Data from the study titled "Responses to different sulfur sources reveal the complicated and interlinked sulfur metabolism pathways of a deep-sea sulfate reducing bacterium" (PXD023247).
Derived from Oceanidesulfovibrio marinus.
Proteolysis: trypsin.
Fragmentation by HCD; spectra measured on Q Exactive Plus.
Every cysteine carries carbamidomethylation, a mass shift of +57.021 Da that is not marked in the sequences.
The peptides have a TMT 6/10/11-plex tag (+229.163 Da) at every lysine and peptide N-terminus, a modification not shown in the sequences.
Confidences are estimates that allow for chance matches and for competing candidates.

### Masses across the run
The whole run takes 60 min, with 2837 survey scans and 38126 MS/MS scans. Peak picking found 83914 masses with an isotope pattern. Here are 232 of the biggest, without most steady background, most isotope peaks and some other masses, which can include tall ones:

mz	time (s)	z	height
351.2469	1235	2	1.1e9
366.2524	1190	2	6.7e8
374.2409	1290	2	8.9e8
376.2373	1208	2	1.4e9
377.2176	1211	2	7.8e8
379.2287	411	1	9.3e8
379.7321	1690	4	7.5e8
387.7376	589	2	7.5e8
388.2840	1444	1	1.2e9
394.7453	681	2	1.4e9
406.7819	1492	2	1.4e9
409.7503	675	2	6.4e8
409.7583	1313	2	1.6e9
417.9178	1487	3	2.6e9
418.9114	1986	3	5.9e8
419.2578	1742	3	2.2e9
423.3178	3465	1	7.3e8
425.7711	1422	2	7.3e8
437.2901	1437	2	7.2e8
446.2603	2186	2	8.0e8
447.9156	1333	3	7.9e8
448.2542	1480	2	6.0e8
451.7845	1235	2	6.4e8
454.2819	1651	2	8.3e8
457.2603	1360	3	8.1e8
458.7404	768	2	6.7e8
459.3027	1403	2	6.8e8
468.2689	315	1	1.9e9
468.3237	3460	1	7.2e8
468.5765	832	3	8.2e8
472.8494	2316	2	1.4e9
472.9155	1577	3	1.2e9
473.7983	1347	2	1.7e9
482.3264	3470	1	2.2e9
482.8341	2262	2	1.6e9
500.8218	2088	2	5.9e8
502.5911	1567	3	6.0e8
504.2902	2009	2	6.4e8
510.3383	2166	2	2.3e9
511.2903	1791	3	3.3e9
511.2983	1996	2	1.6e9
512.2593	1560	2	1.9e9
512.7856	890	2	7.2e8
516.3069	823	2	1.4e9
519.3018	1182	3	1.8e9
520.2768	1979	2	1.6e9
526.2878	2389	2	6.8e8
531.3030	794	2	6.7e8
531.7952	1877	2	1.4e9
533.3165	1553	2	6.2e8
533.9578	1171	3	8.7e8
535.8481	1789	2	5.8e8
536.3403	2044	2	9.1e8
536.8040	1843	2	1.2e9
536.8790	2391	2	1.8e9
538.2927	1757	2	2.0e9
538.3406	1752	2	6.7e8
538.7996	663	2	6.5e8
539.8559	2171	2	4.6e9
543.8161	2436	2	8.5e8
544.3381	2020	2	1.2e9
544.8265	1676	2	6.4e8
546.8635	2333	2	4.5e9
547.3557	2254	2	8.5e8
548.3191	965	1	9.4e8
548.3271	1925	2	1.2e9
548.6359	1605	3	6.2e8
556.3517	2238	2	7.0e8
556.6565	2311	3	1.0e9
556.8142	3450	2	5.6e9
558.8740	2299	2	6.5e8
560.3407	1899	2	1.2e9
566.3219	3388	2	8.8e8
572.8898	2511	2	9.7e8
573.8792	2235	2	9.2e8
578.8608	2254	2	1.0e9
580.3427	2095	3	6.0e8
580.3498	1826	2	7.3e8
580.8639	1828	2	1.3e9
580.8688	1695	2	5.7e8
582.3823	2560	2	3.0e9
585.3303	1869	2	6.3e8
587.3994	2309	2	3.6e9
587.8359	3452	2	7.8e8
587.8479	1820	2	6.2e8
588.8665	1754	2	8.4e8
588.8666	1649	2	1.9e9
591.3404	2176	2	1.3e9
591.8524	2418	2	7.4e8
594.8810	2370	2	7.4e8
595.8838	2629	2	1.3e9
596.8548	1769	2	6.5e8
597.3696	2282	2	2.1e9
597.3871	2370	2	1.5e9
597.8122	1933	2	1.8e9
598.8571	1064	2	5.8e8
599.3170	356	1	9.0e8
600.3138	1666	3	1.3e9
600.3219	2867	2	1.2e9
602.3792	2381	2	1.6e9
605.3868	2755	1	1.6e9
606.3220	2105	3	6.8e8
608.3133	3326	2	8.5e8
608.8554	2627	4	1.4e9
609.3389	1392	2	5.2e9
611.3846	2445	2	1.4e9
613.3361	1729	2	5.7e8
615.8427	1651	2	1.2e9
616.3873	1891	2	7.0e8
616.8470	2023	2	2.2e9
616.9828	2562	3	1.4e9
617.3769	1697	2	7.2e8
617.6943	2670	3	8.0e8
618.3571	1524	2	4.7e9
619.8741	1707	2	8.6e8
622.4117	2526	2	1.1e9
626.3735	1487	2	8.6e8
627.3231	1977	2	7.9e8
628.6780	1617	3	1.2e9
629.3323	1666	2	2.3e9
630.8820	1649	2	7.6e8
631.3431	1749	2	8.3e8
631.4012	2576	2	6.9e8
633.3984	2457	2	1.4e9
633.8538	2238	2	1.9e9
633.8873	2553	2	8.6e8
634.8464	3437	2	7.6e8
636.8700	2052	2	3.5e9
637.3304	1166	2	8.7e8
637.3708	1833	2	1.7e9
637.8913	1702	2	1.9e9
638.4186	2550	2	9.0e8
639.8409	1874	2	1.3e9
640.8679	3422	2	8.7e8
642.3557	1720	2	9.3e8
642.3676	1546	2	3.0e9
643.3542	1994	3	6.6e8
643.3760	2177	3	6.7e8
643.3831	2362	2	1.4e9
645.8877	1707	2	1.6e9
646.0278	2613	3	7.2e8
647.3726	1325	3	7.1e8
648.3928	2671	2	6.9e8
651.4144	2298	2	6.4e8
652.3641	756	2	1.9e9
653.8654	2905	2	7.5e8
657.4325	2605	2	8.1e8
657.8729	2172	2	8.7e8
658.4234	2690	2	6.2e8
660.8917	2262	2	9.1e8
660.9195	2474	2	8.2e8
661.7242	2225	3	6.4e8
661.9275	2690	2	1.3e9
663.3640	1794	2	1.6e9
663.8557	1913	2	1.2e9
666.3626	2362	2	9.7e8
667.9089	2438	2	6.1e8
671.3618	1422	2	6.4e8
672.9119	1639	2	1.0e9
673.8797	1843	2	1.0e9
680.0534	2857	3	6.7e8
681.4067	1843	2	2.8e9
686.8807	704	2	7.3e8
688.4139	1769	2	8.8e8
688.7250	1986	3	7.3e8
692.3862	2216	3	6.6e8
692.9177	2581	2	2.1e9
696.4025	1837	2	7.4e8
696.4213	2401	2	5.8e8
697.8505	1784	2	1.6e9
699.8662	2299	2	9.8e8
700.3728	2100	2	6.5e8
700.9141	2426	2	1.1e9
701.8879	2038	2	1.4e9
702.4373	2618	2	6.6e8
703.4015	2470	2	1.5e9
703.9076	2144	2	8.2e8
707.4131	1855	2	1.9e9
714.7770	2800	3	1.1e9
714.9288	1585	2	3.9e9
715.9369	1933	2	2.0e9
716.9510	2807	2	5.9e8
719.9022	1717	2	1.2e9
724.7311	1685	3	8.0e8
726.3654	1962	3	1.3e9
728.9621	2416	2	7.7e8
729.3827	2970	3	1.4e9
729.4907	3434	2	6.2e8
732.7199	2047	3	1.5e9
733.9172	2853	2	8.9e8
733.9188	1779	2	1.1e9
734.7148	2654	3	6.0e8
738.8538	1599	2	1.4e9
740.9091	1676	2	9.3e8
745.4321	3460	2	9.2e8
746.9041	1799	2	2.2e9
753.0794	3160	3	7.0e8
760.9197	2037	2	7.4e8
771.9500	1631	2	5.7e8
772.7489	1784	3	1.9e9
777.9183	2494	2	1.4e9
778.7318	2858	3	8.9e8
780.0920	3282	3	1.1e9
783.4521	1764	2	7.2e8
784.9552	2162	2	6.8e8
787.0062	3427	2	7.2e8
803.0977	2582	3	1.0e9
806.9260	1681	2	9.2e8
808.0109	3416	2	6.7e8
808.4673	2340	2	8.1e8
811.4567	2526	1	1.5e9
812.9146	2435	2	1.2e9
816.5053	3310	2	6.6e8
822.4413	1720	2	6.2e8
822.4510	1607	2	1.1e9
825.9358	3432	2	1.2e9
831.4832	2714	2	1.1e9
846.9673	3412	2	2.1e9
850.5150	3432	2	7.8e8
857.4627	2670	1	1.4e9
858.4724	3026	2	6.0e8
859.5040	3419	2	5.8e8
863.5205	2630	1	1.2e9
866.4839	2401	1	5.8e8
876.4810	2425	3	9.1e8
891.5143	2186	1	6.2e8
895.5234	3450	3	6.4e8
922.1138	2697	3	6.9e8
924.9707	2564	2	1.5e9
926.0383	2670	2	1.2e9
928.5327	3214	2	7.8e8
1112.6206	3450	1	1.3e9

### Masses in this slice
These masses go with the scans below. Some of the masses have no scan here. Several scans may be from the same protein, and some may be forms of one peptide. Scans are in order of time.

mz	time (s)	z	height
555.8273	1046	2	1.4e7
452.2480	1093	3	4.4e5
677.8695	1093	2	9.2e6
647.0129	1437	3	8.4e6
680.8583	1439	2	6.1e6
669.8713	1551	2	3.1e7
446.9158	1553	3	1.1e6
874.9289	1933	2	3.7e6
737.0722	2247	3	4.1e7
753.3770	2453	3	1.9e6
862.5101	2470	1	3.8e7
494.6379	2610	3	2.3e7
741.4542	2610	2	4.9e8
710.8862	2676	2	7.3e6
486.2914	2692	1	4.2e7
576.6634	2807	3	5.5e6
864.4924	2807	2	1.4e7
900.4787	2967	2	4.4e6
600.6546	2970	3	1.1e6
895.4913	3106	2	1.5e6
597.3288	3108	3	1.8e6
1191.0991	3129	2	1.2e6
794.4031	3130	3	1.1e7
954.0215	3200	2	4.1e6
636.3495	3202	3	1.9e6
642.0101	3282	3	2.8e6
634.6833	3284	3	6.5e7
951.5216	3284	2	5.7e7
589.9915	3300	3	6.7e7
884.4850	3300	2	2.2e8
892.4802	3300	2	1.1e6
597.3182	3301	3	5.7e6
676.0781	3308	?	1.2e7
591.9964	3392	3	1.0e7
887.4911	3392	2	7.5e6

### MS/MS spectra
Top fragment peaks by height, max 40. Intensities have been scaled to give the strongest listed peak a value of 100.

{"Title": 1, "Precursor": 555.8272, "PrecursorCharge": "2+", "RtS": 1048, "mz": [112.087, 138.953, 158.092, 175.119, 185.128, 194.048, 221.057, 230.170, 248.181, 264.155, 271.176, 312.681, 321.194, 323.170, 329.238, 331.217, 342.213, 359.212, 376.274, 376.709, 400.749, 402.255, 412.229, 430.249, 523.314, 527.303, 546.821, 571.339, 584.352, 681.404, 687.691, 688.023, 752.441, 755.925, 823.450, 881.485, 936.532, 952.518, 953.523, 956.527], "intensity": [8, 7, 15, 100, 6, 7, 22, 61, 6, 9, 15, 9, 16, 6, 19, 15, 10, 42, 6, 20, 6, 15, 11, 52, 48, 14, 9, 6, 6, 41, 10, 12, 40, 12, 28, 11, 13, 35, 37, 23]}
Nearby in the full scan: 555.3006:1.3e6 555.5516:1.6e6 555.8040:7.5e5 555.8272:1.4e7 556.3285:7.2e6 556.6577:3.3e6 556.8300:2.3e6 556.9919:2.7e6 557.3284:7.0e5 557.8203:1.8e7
Proposed peptide: EAPPQALR
Confidence: 0.99
Peak labels: 175.119 (y1); 584.352 (y5); 681.404 (y6); 752.441 (y7); 359.212 (b1); 430.249 (b2); 527.303 (b3); 823.450 (b6); 936.532 (b7); 158.092 (y1-NH3); 271.176 (y2-NH3); 342.213 (y3-NH3); 331.217 (a1); 402.255 (a2); 546.821 (prec-H2O²⁺); 185.128 (int AL); 323.170 (int PPQ); 112.087 (imm R-NH3); 230.170 (whole tag)

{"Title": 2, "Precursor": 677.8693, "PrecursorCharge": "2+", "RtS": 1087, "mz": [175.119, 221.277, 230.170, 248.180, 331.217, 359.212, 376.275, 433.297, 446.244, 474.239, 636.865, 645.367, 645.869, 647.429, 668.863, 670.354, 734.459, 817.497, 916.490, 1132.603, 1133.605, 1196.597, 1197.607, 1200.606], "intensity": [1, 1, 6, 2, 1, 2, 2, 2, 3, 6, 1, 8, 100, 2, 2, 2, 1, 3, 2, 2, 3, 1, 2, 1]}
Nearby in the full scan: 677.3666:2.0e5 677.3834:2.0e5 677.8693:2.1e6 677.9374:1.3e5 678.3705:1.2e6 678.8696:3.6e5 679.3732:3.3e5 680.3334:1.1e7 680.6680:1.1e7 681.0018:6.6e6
Proposed peptide: EDM[+15.9949]STLGK
Confidence: 0.90
Peak labels: 376.275 (y1); 433.297 (y2); 647.429 (y4); 734.459 (y5); 359.212 (b1); 474.239 (b2); 817.497 (y6-CH4SO); 331.217 (a1); 446.244 (a2); 645.869 (prec-CH4SO²⁺); 668.863 (prec-H2O²⁺); 230.170 (whole tag)

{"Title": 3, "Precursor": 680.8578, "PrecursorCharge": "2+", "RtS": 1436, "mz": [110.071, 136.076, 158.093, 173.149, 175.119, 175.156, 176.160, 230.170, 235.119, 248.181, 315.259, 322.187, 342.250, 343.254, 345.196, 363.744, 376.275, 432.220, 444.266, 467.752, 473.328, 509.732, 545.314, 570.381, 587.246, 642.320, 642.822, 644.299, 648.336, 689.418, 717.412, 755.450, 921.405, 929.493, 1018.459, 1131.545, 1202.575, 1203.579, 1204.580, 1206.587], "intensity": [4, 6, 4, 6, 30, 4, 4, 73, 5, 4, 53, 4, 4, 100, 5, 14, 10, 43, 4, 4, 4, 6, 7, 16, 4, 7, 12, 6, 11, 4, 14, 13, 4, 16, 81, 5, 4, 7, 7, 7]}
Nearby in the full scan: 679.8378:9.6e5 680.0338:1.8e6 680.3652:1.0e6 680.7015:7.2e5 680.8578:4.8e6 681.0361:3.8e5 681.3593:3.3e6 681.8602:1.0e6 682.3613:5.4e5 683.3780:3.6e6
Proposed peptide: LPGGYPDQER
Confidence: 0.99
Peak labels: 175.119 (y1); 432.220 (y3); 644.299 (y5); 921.405 (y8); 1018.459 (y9); 509.732 (y9²⁺); 343.254 (b1); 717.412 (b5); 929.493 (b7); 158.093 (y1-NH3); 315.259 (a1); 689.418 (a5); 587.246 (int PGGYPD); 136.076 (imm Y); 230.170 (whole tag)

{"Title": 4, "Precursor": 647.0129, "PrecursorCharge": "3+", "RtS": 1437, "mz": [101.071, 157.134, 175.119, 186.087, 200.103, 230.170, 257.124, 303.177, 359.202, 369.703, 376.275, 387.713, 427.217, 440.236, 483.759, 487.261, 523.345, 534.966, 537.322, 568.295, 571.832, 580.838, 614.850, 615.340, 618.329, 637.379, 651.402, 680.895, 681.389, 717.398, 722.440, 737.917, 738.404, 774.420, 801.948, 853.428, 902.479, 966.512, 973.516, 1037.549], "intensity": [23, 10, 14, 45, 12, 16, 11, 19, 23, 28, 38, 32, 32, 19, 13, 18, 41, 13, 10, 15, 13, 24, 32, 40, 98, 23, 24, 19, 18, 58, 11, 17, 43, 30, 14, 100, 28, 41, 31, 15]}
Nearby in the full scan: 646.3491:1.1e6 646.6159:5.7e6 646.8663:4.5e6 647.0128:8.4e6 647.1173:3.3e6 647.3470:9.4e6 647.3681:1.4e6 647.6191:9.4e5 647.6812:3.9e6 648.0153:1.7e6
Proposed peptide: ATSEVGQAIN[+0.9840]GIQHGAR
Confidence: 0.99
Peak labels: 175.119 (y1); 303.177 (y3); 440.236 (y4); 568.295 (y5); 738.404 (y7); 369.703 (y7²⁺); 853.428 (y8); 427.217 (y8²⁺); 966.512 (y9); 483.759 (y9²⁺); 1037.549 (y10); 618.329 (b4); 717.398 (b5); 774.420 (b6); 902.479 (b7); 973.516 (b8); 186.087 (int GQ); 200.103 (int QA); 257.124 (int GQA); 101.071 (imm Q); 230.170 (whole tag)

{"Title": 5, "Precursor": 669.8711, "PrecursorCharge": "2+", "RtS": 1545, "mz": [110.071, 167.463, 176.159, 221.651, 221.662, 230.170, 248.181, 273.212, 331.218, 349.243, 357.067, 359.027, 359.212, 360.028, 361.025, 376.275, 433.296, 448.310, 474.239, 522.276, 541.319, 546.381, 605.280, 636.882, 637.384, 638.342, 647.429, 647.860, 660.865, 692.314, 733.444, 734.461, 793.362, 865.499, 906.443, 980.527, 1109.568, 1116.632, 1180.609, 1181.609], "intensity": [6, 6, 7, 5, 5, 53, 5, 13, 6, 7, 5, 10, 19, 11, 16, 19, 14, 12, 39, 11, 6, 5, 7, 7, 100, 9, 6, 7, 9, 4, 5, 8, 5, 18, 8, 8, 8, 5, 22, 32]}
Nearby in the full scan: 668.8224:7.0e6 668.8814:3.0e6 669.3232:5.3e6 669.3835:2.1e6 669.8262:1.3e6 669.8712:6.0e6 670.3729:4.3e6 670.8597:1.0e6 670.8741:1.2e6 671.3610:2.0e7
Compared with scan 2, the neutral mass is about 16.00 Da lighter. Shared peaks include that scan's b1, b2, y1, y2, y4 and y5.
Proposed peptide: EDMSTLGK
Confidence: 0.99
Peak labels: 376.275 (y1); 433.296 (y2); 546.381 (y3); 647.429 (y4); 734.461 (y5); 865.499 (y6); 980.527 (y7); 359.212 (b1); 474.239 (b2); 605.280 (b3); 692.314 (b4); 793.362 (b5); 906.443 (b6); 331.218 (a1); 660.865 (prec-H2O²⁺); 230.170 (whole tag)

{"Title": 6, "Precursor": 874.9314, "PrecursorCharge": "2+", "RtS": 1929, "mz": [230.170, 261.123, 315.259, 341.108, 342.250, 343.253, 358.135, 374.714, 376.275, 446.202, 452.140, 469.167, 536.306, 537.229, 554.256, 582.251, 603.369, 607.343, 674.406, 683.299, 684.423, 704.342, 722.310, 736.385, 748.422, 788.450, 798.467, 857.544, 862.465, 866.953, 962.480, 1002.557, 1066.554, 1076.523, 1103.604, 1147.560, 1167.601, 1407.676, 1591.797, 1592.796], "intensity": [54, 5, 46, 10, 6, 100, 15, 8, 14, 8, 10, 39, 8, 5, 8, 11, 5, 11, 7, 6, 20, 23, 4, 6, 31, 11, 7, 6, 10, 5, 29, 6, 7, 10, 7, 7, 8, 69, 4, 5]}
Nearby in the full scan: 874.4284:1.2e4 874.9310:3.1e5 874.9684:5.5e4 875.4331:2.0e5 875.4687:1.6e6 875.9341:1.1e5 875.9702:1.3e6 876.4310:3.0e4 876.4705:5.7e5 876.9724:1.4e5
Proposed peptide: unassigned
Part of the spectrum fits: IPYANPEEACK, 2+, precursor 875.47. Ions: 376.275 (y1); 536.306 (y2); 603.369 (b3); 607.343 (y3); 674.406 (b4); 736.385 (y4); 788.450 (b5); 962.480 (y6); 1076.523 (y7); 1147.560 (y8); 1407.676 (y10)

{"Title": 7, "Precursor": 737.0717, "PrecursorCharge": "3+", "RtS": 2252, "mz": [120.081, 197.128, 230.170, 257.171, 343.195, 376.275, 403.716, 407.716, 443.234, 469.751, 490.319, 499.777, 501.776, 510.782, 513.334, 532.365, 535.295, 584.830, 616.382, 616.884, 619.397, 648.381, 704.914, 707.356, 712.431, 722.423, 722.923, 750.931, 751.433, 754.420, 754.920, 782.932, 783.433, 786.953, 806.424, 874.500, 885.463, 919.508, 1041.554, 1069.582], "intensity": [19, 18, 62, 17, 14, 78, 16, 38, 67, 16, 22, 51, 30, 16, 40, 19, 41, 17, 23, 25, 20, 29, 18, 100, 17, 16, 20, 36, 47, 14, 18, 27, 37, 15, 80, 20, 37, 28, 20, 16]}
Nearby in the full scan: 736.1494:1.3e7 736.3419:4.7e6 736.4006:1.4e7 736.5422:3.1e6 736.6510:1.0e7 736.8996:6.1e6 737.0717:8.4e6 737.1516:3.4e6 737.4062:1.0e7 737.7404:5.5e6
Proposed peptide: ANQAAEALAVAEEAQHK
Confidence: 0.90
Peak labels: 376.275 (y1); 513.334 (y2); 257.171 (y2²⁺); 712.431 (y4); 1041.554 (y7); 885.463 (b7); 1069.582 (b9); 230.170 (whole tag)
Looks chimeric with: AAGYDVLTATNAGPDKPGFM[+15.9949]GGK, 4+, precursor 736.15. Ions: 490.319 (y3); 707.356 (b5); 806.424 (b6); 919.508 (b7)

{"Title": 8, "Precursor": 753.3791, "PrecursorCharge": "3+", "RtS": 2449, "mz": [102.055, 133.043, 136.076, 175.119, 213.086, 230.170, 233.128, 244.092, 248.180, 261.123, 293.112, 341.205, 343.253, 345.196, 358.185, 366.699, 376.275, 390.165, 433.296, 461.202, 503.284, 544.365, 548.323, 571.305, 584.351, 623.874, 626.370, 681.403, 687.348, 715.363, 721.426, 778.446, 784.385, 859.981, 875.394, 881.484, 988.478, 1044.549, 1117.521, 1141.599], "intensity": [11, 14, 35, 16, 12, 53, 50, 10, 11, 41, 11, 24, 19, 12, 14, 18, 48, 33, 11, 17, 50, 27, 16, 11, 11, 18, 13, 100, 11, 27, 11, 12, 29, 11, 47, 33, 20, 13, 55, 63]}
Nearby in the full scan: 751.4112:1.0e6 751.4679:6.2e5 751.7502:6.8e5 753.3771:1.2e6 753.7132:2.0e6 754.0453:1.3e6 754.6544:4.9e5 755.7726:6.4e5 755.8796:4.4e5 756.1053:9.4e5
Against scan 1, this peptide measures about 1147.48 Da heavier. Shared peaks include scan 1's y1, y5 and y6.
Proposed peptide: ICPDCIEPYEAPPQALR
Confidence: 0.99
Peak labels: 175.119 (y1); 584.351 (y5); 681.403 (y6); 341.205 (y6²⁺); 881.484 (y8); 1044.549 (y9); 1141.599 (y10); 571.305 (y10²⁺); 343.253 (b1); 503.284 (b2); 715.363 (b4); 875.394 (b5); 988.478 (b6); 1117.521 (b7); 213.086 (int PD); 233.128 (int PY-CO); 261.123 (int PY); 293.112 (int YE); 390.165 (int EPY); 461.202 (int PYEA); 102.055 (imm E); 133.043 (imm C(cam)); 136.076 (imm Y); 230.170 (whole tag)

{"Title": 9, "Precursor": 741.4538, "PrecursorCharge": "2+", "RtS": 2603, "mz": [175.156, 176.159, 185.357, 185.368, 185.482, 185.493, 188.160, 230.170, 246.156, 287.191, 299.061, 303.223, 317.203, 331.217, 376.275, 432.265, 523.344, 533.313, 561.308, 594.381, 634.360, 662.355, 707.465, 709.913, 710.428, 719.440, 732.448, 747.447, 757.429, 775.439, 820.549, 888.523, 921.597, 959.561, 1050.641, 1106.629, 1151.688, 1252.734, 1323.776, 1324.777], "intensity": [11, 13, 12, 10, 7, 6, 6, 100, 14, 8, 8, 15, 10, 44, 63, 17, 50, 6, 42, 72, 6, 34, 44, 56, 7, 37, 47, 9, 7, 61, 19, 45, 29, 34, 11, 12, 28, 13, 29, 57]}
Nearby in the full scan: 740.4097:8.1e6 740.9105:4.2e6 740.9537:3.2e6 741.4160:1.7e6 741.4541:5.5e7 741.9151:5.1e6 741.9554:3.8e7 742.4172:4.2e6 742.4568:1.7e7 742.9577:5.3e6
Proposed peptide: TTETLIAFK
Confidence: 0.99
Peak labels: 376.275 (y1); 523.344 (y2); 594.381 (y3); 707.465 (y4); 820.549 (y5); 921.597 (y6); 1050.641 (y7); 1151.688 (y8); 331.217 (b1); 432.265 (b2); 561.308 (b3); 662.355 (b4); 775.439 (b5); 888.523 (b6); 959.561 (b7); 1106.629 (b8); 757.429 (b5-H2O); 303.223 (a1); 533.313 (a3); 634.360 (a4); 747.447 (a5); 732.448 (prec-H2O²⁺); 230.170 (whole tag)

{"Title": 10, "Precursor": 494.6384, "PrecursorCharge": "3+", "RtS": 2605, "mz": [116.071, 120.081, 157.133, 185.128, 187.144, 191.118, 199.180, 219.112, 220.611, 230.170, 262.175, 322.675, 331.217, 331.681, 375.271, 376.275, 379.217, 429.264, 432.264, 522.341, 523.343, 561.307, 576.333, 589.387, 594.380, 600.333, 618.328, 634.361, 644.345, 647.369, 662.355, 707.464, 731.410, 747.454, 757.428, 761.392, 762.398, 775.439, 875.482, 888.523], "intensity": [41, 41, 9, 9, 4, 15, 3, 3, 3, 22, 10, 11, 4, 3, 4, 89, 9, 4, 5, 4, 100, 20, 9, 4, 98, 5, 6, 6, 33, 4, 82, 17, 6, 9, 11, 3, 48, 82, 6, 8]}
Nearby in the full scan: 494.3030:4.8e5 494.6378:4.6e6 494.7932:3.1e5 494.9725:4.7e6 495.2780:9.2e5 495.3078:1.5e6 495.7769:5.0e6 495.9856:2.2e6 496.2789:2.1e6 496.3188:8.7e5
Same neutral mass as scan 9, in a different charge state and at about the same time. Recurring here: that scan's b3, b4, b5, b6, y1, y2, y3 and y4.
Proposed peptide: TTETLIAFK
Confidence: 0.99
Peak labels: 376.275 (y1); 523.343 (y2); 262.175 (y2²⁺); 594.380 (y3); 707.464 (y4); 331.217 (b1); 432.264 (b2); 561.307 (b3); 662.355 (b4); 775.439 (b5); 888.523 (b6); 644.345 (b4-H2O); 757.428 (b5-H2O); 634.361 (a4); 157.133 (int IA-CO); 185.128 (int IA); 191.118 (int AF-CO); 219.112 (int AF); 120.081 (imm F); 230.170 (whole tag)

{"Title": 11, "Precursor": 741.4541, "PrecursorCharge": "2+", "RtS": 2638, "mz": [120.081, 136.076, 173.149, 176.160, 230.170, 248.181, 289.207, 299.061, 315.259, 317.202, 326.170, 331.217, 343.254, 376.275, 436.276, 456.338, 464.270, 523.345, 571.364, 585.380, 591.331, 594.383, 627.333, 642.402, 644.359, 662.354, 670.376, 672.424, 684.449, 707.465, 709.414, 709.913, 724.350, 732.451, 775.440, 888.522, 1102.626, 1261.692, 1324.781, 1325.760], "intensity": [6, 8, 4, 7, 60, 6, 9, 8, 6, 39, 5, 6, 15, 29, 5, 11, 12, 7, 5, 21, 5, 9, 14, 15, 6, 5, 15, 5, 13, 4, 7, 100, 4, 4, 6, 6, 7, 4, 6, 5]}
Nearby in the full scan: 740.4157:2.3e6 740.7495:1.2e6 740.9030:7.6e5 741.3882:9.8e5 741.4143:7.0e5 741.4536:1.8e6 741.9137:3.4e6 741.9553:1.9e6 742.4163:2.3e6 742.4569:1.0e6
The same neutral mass as scan 10, in a different charge state. The peaks in common include that scan's b1, b4, b5, b6, y1, y2, y3 and y4.
Proposed peptide: TTETLIAFK
Confidence: 0.99
Peak labels: 376.275 (y1); 523.345 (y2); 594.383 (y3); 707.465 (y4); 331.217 (b1); 662.354 (b4); 775.440 (b5); 888.522 (b6); 732.451 (prec-H2O²⁺); 120.081 (imm F); 230.170 (whole tag)

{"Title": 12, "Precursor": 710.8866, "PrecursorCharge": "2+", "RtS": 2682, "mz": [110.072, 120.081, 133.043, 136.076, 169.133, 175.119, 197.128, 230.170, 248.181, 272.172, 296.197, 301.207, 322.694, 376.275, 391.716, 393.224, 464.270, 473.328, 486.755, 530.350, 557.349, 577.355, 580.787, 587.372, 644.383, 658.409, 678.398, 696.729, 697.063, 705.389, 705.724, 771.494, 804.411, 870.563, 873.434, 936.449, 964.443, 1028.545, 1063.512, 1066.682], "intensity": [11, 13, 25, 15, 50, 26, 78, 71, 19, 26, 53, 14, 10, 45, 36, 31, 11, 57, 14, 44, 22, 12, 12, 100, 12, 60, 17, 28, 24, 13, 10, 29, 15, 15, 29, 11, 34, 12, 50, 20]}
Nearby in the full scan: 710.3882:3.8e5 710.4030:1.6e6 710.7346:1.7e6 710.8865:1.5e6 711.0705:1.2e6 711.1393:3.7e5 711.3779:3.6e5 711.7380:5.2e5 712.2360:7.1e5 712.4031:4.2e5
Proposed peptide: DEVGVLADAFR
Confidence: 0.60
Peak labels: 175.119 (y1); 393.224 (y3); 1028.545 (b8); 120.081 (imm F); 230.170 (whole tag)
Looks chimeric with: VVESCCVPVVIAGGPK, 3+, precursor 710.40. Ions: 376.275 (y1); 473.328 (y2); 530.350 (y3); 557.349 (b3); 587.372 (y4); 644.383 (b4); 658.409 (y5); 771.494 (y6); 804.411 (b5); 870.563 (y7); 964.443 (b6); 1063.512 (b7); 1066.682 (y9)

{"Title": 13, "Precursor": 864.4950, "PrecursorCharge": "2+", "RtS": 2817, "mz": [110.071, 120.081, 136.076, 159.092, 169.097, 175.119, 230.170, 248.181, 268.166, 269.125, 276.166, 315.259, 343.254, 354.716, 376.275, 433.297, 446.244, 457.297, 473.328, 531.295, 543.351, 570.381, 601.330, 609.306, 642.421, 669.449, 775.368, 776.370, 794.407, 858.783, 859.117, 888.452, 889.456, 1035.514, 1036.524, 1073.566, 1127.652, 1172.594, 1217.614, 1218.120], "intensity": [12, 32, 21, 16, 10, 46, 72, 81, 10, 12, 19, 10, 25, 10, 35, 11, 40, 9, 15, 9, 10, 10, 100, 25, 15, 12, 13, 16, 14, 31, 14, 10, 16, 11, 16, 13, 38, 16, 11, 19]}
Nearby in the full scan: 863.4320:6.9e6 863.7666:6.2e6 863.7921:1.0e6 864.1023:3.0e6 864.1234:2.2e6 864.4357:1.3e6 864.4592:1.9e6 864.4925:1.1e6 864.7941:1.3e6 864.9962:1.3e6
Proposed peptide: INIVTLEDPVETR
Confidence: 0.99
Peak labels: 175.119 (y1); 276.166 (y2); 601.330 (y5); 343.254 (b1); 457.297 (b2); 570.381 (b3); 669.449 (b4); 1127.652 (b8); 315.259 (a1); 230.170 (whole tag)

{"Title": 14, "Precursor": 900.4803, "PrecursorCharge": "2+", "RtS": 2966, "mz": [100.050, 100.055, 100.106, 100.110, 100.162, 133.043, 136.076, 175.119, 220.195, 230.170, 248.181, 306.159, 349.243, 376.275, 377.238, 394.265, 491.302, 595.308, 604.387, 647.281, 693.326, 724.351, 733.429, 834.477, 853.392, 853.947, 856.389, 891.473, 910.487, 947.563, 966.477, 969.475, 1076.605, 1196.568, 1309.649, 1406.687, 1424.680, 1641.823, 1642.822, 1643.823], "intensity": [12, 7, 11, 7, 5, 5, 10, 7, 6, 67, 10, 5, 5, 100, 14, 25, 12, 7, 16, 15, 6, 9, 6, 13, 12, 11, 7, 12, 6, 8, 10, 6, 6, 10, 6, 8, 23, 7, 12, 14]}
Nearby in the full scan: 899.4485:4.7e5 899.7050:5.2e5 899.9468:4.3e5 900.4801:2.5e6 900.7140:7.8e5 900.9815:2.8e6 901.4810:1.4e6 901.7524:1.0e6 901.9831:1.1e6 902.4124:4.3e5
Proposed peptide: FW[+31.9898]EEITELDK
Confidence: 0.90
Peak labels: 376.275 (y1); 491.302 (y2); 604.387 (y3); 733.429 (y4); 834.477 (y5); 947.563 (y6); 1076.605 (y7); 377.238 (b1); 595.308 (b2); 724.351 (b3); 853.392 (b4); 966.477 (b5); 1196.568 (b7); 1309.649 (b8); 1424.680 (b9); 349.243 (a1); 891.473 (prec-H2O²⁺); 230.170 (whole tag)

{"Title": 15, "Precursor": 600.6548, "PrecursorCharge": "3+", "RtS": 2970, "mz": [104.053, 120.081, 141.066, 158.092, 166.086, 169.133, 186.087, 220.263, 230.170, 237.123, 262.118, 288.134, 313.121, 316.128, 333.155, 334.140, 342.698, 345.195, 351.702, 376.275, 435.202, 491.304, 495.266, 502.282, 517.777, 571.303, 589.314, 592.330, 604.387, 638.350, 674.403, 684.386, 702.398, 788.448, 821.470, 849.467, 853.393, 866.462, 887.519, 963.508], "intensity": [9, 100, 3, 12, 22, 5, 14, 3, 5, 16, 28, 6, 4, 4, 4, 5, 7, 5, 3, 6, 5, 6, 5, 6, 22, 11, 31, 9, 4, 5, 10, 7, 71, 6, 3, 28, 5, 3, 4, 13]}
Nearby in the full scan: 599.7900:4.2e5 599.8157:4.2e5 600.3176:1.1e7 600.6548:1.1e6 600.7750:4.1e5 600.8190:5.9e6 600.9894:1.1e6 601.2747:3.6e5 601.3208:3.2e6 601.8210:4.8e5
Proposed peptide: FW[+31.9898]EEITELDK
Confidence: 0.35
Peak labels: 376.275 (y1); 491.304 (y2); 604.387 (y3); 853.393 (b4); 120.081 (imm F); 230.170 (whole tag)

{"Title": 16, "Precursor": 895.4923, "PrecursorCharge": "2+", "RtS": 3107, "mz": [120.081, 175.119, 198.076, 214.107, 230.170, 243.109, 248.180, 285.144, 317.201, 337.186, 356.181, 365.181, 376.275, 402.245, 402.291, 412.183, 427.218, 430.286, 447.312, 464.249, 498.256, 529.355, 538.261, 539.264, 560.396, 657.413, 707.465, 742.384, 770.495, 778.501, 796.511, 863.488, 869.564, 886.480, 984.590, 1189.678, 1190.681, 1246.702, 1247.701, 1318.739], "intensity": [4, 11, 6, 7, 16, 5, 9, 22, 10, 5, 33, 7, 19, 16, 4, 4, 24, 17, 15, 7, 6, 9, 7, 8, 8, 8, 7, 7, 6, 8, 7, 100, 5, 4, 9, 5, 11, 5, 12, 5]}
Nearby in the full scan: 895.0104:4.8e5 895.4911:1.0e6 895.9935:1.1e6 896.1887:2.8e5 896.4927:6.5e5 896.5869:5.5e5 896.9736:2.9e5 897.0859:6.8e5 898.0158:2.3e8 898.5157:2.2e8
Proposed peptide: SIVQLVDM[+15.9949]AADQVR
Confidence: 0.99
Peak labels: 175.119 (y1); 402.245 (y3); 317.201 (b1); 430.286 (b2); 529.355 (b3); 657.413 (b4); 770.495 (b5); 869.564 (b6); 984.590 (b7); 742.384 (y7-CH4SO); 402.291 (a2); 863.488 (prec-CH4SO²⁺); 886.480 (prec-H2O²⁺); 230.170 (whole tag)

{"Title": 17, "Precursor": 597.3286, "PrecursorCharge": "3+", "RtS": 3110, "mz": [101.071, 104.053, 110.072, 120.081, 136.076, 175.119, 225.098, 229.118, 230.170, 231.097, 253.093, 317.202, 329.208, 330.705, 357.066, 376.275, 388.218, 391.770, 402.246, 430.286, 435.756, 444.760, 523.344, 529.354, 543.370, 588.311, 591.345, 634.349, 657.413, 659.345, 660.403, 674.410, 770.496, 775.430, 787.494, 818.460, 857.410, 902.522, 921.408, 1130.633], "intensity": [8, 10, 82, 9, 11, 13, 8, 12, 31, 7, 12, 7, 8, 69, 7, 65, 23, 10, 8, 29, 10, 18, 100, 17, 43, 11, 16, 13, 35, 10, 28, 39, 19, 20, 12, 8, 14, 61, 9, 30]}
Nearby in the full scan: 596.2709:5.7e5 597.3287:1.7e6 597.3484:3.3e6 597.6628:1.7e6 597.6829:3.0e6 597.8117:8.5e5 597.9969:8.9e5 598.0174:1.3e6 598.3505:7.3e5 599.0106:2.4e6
The same neutral mass as scan 16, at another charge and at about the same time. The peaks in common include that scan's b1, b2, b3, b4, b5, y1 and y3.
Proposed peptide: SIVQLVDM[+15.9949]AADQVR
Confidence: 0.99
Peak labels: 175.119 (y1); 402.246 (y3); 588.311 (y5); 659.345 (y6); 921.408 (y8); 317.202 (b1); 430.286 (b2); 529.354 (b3); 657.413 (b4); 770.496 (b5); 857.410 (y8-CH4SO); 101.071 (imm Q); 104.053 (imm M); 230.170 (whole tag)

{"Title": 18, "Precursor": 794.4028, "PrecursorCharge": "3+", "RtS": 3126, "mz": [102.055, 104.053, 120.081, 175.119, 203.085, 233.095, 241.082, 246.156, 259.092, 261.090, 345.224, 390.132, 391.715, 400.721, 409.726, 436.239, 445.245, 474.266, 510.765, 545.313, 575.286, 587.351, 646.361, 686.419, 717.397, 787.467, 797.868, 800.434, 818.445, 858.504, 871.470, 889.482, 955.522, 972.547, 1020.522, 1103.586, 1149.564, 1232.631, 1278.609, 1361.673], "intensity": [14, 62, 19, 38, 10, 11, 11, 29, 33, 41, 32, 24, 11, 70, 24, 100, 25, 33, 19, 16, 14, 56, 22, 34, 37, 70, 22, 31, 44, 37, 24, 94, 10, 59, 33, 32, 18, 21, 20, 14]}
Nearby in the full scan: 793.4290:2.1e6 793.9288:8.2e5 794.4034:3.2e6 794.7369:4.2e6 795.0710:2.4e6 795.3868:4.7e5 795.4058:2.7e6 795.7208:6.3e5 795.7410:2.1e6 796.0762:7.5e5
Proposed peptide: VSETATAMEEMNATVLEVAR
Confidence: 0.99
Peak labels: 175.119 (y1); 246.156 (y2); 345.224 (y3); 474.266 (y4); 587.351 (y5); 686.419 (y6); 787.467 (y7); 858.504 (y8); 972.547 (y9); 1103.586 (y10); 1232.631 (y11); 1361.673 (y12); 545.313 (b3); 646.361 (b4); 717.397 (b5); 818.445 (b6); 889.482 (b7); 1020.522 (b8); 1149.564 (b9); 1278.609 (b10); 955.522 (y9-NH3); 800.434 (b6-H2O); 871.470 (b7-H2O); 203.085 (int AM); 233.095 (int ME-CO); 241.082 (int EE-H2O); 259.092 (int EE); 261.090 (int ME); 390.132 (int MEE); 102.055 (imm E); 104.053 (imm M)

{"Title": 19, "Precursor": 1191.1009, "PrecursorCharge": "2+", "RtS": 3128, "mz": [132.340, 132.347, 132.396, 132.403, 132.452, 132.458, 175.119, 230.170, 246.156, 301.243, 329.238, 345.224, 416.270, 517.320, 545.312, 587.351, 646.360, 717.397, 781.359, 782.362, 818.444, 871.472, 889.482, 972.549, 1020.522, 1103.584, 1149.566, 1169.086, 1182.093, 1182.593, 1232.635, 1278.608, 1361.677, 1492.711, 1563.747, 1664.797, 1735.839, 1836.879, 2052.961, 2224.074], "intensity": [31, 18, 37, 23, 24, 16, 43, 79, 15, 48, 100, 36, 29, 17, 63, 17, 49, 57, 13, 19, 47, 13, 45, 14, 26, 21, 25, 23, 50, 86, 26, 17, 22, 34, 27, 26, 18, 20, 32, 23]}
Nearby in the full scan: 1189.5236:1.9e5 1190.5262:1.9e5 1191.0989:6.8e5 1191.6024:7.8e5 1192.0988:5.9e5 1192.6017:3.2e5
The same neutral mass as scan 18, in a different charge state and at about the same time. The peaks in common include that scan's y1, y2, y3, y5, y9, y10, y11 and y12.
Proposed peptide: VSETATAMEEMNATVLEVAR
Confidence: 0.99
Peak labels: 175.119 (y1); 246.156 (y2); 345.224 (y3); 587.351 (y5); 972.549 (y9); 1103.584 (y10); 1232.635 (y11); 1361.677 (y12); 1492.711 (y13); 1563.747 (y14); 1664.797 (y15); 1735.839 (y16); 1836.879 (y17); 2052.961 (y19); 329.238 (b1); 416.270 (b2); 545.312 (b3); 646.360 (b4); 717.397 (b5); 818.444 (b6); 889.482 (b7); 1020.522 (b8); 1149.566 (b9); 1278.608 (b10); 871.472 (b7-H2O); 301.243 (a1); 517.320 (a3); 1182.093 (prec-H2O²⁺); 1182.593 (prec-NH3²⁺); 230.170 (whole tag)

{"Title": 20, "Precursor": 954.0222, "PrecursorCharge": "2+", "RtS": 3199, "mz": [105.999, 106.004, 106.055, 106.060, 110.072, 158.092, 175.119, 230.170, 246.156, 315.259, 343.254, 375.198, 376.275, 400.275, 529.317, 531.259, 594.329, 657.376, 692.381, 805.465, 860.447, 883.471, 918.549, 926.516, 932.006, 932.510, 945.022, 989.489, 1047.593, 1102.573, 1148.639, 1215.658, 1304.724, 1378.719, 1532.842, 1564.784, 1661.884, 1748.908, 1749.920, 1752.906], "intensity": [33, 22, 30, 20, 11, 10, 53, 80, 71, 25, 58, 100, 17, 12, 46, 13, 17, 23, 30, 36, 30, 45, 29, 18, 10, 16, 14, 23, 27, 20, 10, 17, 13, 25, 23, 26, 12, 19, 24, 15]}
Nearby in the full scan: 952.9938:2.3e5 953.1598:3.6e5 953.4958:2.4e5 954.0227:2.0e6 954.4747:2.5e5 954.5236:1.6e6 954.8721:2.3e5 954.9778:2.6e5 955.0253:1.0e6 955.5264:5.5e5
Proposed peptide: LGEYLIETGVLDEAR
Confidence: 0.99
Peak labels: 175.119 (y1); 246.156 (y2); 375.198 (y3); 860.447 (y8); 989.489 (y9); 1102.573 (y10); 1215.658 (y11); 1378.719 (y12); 1564.784 (y14); 343.254 (b1); 400.275 (b2); 529.317 (b3); 692.381 (b4); 805.465 (b5); 918.549 (b6); 1047.593 (b7); 1148.639 (b8); 1304.724 (b10); 1532.842 (b12); 1661.884 (b13); 158.092 (y1-NH3); 315.259 (a1); 945.022 (prec-H2O²⁺); 230.170 (whole tag)

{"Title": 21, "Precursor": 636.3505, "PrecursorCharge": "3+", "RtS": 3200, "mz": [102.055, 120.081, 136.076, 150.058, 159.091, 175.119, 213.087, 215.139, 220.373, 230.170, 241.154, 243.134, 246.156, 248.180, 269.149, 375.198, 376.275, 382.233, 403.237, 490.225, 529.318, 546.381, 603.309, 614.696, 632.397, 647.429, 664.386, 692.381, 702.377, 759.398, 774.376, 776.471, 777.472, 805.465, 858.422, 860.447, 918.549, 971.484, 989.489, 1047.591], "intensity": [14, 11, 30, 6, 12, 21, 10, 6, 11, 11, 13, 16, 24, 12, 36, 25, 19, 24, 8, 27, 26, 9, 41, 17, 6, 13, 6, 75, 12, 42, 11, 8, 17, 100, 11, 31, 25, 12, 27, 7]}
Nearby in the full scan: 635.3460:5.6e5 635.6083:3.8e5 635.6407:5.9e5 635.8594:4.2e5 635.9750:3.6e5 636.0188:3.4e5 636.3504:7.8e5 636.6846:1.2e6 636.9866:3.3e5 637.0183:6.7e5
The same neutral mass as scan 20, at another charge and at about the same time. Shared peaks include scan 20's b5, b6, b7, y1, y2, y3, y8 and y9.
Proposed peptide: LGEYLIETGVLDEAR
Confidence: 0.99
Peak labels: 175.119 (y1); 246.156 (y2); 375.198 (y3); 490.225 (y4); 603.309 (y5); 702.377 (y6); 759.398 (y7); 860.447 (y8); 989.489 (y9); 529.318 (b3); 692.381 (b4); 805.465 (b5); 918.549 (b6); 1047.591 (b7); 971.484 (y9-H2O); 774.376 (y14-NH3²⁺); 664.386 (a4); 777.472 (a5); 215.139 (int IE-CO); 243.134 (int IE); 102.055 (imm E); 136.076 (imm Y); 230.170 (whole tag)

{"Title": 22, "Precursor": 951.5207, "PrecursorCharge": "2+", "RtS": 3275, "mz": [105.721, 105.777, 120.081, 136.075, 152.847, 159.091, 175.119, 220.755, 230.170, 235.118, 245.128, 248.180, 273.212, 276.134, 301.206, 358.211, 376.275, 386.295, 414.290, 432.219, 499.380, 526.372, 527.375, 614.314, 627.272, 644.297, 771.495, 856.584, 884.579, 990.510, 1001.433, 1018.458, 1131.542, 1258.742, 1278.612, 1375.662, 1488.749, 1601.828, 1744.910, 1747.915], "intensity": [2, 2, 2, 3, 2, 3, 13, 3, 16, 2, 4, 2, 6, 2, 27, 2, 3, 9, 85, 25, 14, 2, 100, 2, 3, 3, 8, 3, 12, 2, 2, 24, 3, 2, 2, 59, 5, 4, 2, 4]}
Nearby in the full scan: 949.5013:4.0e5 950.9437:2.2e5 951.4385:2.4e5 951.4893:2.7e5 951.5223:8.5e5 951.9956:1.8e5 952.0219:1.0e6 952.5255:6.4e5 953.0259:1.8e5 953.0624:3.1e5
Relative to scan 3, this peptide measures about 541.33 Da heavier. Recurring here: that scan's y1, y3, y5 and y9. Shifted by that mass: that scan's b1 to 884.579 (b6 here), b5 to 1258.742 (b10 here).
Proposed peptide: ALIPFLPGGYPDQER
Confidence: 0.99
Peak labels: 175.119 (y1); 432.219 (y3); 644.297 (y5); 1018.458 (y9); 1131.542 (y10); 1278.612 (y11); 1375.662 (y12); 1488.749 (y13); 1601.828 (y14); 301.206 (b1); 414.290 (b2); 527.375 (b3); 771.495 (b5); 884.579 (b6); 1258.742 (b10); 627.272 (y5-NH3); 1001.433 (y9-NH3); 273.212 (a1); 386.295 (a2); 499.380 (a3); 856.584 (a6); 245.128 (int PF); 358.211 (int IPF); 120.081 (imm F); 136.075 (imm Y); 230.170 (whole tag)

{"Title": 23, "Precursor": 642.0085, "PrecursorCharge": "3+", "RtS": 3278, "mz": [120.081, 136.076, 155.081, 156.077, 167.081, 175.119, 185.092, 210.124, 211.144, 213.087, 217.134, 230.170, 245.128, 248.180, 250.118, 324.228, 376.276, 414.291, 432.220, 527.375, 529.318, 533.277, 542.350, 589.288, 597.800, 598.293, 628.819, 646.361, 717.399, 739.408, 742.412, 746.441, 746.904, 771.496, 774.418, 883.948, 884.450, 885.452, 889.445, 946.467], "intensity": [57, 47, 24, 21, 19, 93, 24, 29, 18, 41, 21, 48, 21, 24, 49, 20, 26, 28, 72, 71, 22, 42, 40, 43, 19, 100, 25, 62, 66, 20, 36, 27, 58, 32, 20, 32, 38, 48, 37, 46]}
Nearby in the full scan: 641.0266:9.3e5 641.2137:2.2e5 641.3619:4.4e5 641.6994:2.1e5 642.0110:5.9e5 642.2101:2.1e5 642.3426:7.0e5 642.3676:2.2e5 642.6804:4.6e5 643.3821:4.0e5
Proposed peptide: ALIPFLPGGYPDQER plus a sodium ion in place of a proton (+21.982 Da), site not determined
Confidence: 0.35
Peak labels: 175.119 (y1); 432.220 (y3); 414.291 (b2); 527.375 (b3); 771.496 (b5); 324.228 (int LIP); 120.081 (imm F); 136.076 (imm Y); 230.170 (whole tag)

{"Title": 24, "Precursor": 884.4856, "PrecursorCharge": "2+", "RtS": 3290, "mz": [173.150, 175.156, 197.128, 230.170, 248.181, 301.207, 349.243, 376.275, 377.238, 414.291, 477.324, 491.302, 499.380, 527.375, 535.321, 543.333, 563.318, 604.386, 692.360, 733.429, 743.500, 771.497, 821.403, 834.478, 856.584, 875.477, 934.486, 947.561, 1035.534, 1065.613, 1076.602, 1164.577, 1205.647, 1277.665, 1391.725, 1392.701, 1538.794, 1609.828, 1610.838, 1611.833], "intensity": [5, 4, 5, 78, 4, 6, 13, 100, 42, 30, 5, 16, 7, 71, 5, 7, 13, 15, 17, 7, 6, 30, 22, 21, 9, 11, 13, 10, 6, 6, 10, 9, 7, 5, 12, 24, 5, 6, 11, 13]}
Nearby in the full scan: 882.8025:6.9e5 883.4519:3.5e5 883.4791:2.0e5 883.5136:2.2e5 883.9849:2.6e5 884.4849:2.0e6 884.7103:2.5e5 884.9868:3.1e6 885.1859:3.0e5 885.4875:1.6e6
Relative to scan 14, the neutral mass is about 31.99 Da lighter. Shared peaks include that scan's b1, y1, y2, y3, y4, y5, y6 and y7. Shifted by that mass: scan 14's b2 to 563.318, b3 to 692.360, b4 to 821.403, b5 to 934.486, b7 to 1164.577.
Proposed peptide: FWEEITELDK
Confidence: 0.99
Peak labels: 376.275 (y1); 491.302 (y2); 604.386 (y3); 733.429 (y4); 834.478 (y5); 947.561 (y6); 1076.602 (y7); 1205.647 (y8); 1391.725 (y9); 377.238 (b1); 563.318 (b2); 692.360 (b3); 821.403 (b4); 934.486 (b5); 1035.534 (b6); 1164.577 (b7); 1277.665 (b8); 349.243 (a1); 535.321 (a2); 875.477 (prec-H2O²⁺); 230.170 (whole tag)

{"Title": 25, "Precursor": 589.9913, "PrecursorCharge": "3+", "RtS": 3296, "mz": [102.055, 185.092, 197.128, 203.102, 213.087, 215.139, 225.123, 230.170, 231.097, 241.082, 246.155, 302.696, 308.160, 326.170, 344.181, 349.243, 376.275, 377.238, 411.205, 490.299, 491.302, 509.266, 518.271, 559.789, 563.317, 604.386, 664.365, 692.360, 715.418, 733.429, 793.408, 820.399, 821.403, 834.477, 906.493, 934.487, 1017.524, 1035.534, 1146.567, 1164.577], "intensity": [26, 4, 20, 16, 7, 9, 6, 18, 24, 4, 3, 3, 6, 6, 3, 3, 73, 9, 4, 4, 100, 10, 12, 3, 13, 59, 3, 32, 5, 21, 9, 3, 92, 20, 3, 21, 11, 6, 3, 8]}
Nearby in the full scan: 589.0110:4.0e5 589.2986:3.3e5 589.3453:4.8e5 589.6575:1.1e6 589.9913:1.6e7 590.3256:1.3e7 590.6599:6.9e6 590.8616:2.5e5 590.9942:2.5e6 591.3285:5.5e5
The same neutral mass as scan 24, in a different charge state and at about the same time. Shared peaks include that scan's b5, b6, b7, y1, y2, y3, y4 and y5.
Proposed peptide: FWEEITELDK
Confidence: 0.99
Peak labels: 376.275 (y1); 491.302 (y2); 246.155 (y2²⁺); 604.386 (y3); 302.696 (y3²⁺); 733.429 (y4); 834.477 (y5); 377.238 (b1); 563.317 (b2); 692.360 (b3); 821.403 (b4); 934.487 (b5); 1035.534 (b6); 1164.577 (b7); 715.418 (y4-H2O); 1017.524 (b6-H2O); 1146.567 (b7-H2O); 349.243 (a1); 664.365 (a3); 793.408 (a4); 906.493 (a5); 197.128 (int IT-H2O); 203.102 (int TE-CO); 213.087 (int TE-H2O); 215.139 (int IT); 231.097 (int TE); 326.170 (int EIT-H2O); 344.181 (int EIT); 102.055 (imm E); 230.170 (whole tag)

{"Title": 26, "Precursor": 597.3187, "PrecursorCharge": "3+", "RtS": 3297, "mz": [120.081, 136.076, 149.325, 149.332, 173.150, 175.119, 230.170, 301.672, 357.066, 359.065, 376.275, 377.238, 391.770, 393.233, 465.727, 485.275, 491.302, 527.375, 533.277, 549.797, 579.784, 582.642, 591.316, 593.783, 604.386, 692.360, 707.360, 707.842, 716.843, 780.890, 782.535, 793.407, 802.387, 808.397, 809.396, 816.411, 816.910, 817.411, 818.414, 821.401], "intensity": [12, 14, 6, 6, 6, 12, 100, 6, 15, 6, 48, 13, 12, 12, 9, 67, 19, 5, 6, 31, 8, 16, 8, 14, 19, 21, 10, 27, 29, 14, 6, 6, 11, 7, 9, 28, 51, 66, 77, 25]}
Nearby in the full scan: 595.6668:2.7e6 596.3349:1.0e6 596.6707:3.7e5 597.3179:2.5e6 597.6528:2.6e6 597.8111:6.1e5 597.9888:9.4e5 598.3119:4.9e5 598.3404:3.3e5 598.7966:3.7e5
Relative to scan 24, the neutral mass is about 21.98 Da heavier. The peaks in common include scan 24's b1, b3, b4, y1, y2 and y3.
Proposed peptide: FWEEITELDK, carrying a sodium ion in place of a proton (+21.982 Da) at an undetermined site
Confidence: 0.90
Peak labels: 376.275 (y1); 491.302 (y2); 604.386 (y3); 485.275 (y6²⁺); 549.797 (y7²⁺); 707.360 (y9²⁺); 377.238 (b1); 692.360 (b3); 821.401 (b4); 793.407 (a4); 591.316 (prec-H2O³⁺); 120.081 (imm F); 230.170 (whole tag)

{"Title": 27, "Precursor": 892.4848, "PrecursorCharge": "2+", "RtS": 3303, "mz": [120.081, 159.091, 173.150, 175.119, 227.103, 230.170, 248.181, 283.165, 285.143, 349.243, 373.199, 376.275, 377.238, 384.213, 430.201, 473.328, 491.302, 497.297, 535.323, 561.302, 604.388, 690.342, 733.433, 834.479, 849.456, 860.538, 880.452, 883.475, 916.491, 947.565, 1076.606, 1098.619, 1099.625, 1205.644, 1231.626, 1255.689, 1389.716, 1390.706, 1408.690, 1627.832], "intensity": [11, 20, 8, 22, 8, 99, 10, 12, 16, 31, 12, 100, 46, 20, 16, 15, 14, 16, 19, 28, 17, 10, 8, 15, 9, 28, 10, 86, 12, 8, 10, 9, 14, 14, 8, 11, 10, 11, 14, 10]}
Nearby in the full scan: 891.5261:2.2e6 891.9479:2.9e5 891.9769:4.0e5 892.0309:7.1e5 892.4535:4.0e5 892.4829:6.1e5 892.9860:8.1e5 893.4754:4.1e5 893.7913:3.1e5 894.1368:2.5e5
Relative to scan 24, the neutral mass is about 16.00 Da heavier. Recurring here: that scan's y1, y2, y3, y4, y5, y6, y7 and y8.
Proposed peptide: FW[+15.9949]EEITELDK
Confidence: 0.90
Peak labels: 376.275 (y1); 491.302 (y2); 604.388 (y3); 733.433 (y4); 834.479 (y5); 947.565 (y6); 1076.606 (y7); 1205.644 (y8); 377.238 (b1); 1408.690 (b9); 1389.716 (y9-H2O); 1390.706 (y9-NH3); 561.302 (b2-H2O); 690.342 (b3-H2O); 349.243 (a1); 883.475 (prec-H2O²⁺); 120.081 (imm F); 159.091 (imm W); 230.170 (whole tag)

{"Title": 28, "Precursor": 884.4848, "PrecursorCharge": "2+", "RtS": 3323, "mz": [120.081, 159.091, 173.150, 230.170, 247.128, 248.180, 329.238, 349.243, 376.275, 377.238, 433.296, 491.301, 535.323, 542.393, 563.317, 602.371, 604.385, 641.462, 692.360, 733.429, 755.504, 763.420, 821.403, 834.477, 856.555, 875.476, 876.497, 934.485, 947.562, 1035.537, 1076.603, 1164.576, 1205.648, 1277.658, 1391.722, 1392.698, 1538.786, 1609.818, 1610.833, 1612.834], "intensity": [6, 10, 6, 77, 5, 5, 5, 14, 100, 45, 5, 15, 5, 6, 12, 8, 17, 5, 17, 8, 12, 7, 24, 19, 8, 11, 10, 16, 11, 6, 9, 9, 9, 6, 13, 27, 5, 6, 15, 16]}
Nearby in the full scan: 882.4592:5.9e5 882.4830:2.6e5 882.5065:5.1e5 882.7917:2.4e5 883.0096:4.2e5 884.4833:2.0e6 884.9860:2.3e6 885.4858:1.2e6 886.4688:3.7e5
The same precursor as scan 24. Recurring here: that scan's y2, y3, y4, y5, y6, y7, y8 and y9.
Proposed peptide: FWEEITELDK
Confidence: 0.99
Peak labels: 376.275 (y1); 491.301 (y2); 604.385 (y3); 733.429 (y4); 834.477 (y5); 947.562 (y6); 1076.603 (y7); 1205.648 (y8); 1391.722 (y9); 377.238 (b1); 563.317 (b2); 692.360 (b3); 821.403 (b4); 934.485 (b5); 1035.537 (b6); 1164.576 (b7); 1277.658 (b8); 1392.698 (b9); 349.243 (a1); 535.323 (a2); 875.476 (prec-H2O²⁺); 120.081 (imm F); 159.091 (imm W); 230.170 (whole tag)

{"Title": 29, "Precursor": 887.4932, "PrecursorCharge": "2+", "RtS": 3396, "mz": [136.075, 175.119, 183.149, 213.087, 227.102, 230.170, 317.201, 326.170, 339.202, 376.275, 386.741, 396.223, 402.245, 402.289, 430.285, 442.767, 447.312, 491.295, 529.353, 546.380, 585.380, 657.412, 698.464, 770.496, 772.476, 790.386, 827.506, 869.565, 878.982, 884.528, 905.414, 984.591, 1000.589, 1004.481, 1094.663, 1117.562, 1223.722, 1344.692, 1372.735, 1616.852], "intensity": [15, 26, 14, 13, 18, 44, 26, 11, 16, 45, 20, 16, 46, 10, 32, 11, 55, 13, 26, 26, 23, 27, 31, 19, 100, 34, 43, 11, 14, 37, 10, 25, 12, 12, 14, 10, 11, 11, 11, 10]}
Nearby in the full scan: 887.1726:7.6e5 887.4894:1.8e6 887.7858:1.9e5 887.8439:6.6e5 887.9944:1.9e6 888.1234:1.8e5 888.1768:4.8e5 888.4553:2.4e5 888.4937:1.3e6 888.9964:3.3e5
Against scan 17, this peptide measures about 15.99 Da lighter. Shared peaks include that scan's b1, b2, b3, b4, b5, y1 and y3. Moved by the same mass: that scan's y8 to 905.414.
Proposed peptide: SIVQLVDMAADQVR
Confidence: 0.99
Peak labels: 175.119 (y1); 402.245 (y3); 790.386 (y7); 905.414 (y8); 1004.481 (y9); 1117.562 (y10); 1344.692 (y12); 317.201 (b1); 430.285 (b2); 529.353 (b3); 657.412 (b4); 770.496 (b5); 869.565 (b6); 984.591 (b7); 1372.735 (b11); 402.289 (a2); 878.982 (prec-NH3²⁺); 230.170 (whole tag)

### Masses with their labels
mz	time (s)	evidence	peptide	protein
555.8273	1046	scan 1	EAPPQALR	General secretion pathway protein GspE (A0ABX6NL46)
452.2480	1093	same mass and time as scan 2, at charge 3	EDM[+15.9949]STLGK	HAMP domain-containing protein (A0ABX6NFC7)
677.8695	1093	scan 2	EDM[+15.9949]STLGK	HAMP domain-containing protein (A0ABX6NFC7)
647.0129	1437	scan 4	ATSEVGQAIN[+0.9840]GIQHGAR	HAMP domain-containing protein (A0ABX6NFC7)
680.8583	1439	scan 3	LPGGYPDQER	trpA
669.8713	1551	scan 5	EDMSTLGK	HAMP domain-containing protein (A0ABX6NFC7)
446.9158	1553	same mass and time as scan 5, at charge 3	EDMSTLGK	HAMP domain-containing protein (A0ABX6NFC7)
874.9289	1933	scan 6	unassigned	-
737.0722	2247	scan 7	ANQAAEALAVAEEAQHK	HAMP domain-containing protein (A0ABX6NFC7)
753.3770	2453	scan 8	ICPDCIEPYEAPPQALR	General secretion pathway protein GspE (A0ABX6NL46)
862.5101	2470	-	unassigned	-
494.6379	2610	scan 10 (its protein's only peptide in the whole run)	TTETLIAFK	Lrp/AsnC family transcriptional regulator (A0A6P1ZI76) (rests on one peptide)
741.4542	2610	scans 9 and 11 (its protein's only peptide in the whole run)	TTETLIAFK	Lrp/AsnC family transcriptional regulator (A0A6P1ZI76) (rests on one peptide)
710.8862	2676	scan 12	DEVGVLADAFR (uncertain)	HAMP domain-containing protein (A0ABX6NFC7), if the peptide is right
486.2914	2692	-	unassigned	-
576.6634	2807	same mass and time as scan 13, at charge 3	INIVTLEDPVETR	General secretion pathway protein GspE (A0ABX6NL46)
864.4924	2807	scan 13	INIVTLEDPVETR	General secretion pathway protein GspE (A0ABX6NL46)
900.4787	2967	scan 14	FW[+31.9898]EEITELDK	trpA
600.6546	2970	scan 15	FW[+31.9898]EEITELDK (only a guess)	trpA, if the peptide is right
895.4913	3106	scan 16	SIVQLVDM[+15.9949]AADQVR	HAMP domain-containing protein (A0ABX6NFC7)
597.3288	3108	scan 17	SIVQLVDM[+15.9949]AADQVR	HAMP domain-containing protein (A0ABX6NFC7)
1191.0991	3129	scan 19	VSETATAMEEMNATVLEVAR	HAMP domain-containing protein (A0ABX6NFC7)
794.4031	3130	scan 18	VSETATAMEEMNATVLEVAR	HAMP domain-containing protein (A0ABX6NFC7)
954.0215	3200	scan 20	LGEYLIETGVLDEAR	General secretion pathway protein GspE (A0ABX6NL46)
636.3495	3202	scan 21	LGEYLIETGVLDEAR	General secretion pathway protein GspE (A0ABX6NL46)
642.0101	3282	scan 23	ALIPFLPGGYPDQER with a sodium ion in place of a proton (+21.982 Da) (unlocalised) (only a guess)	trpA, if the peptide is right
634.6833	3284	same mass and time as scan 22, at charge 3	ALIPFLPGGYPDQER	trpA
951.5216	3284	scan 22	ALIPFLPGGYPDQER	trpA
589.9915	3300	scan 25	FWEEITELDK	trpA
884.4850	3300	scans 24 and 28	FWEEITELDK	trpA
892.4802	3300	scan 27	FW[+15.9949]EEITELDK	trpA
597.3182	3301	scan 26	FWEEITELDK plus a sodium ion in place of a proton (+21.982 Da), site not determined	trpA
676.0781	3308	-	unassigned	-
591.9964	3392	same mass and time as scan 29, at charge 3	SIVQLVDMAADQVR	HAMP domain-containing protein (A0ABX6NFC7)
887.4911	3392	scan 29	SIVQLVDMAADQVR	HAMP domain-containing protein (A0ABX6NFC7)

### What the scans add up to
- Scans 1, 8, 13, 20 and 21: 4 peptides of General secretion pathway protein GspE (E8L03_18290, A0ABX6NL46). These scans cover residues 39-53, 350-362 and 460-476 of its 567 residues.
- Scans 2, 4, 5, 7, 16, 17, 18, 19 and 29: 5 peptides of HAMP domain-containing protein (E8L03_05900, A0ABX6NFC7). These scans cover residues 313-329, 377-396, 438-445, 502-518 and 547-560 of its 624 residues. Scan 12 may belong here too.
- Scans 3, 14, 22, 24, 25, 26, 27 and 28: 3 peptides of Tryptophan synthase alpha chain (trpA, A0ABX6NH40). These scans cover residues 20-44 of its 255 residues. Scans 15 and 23 may belong here too.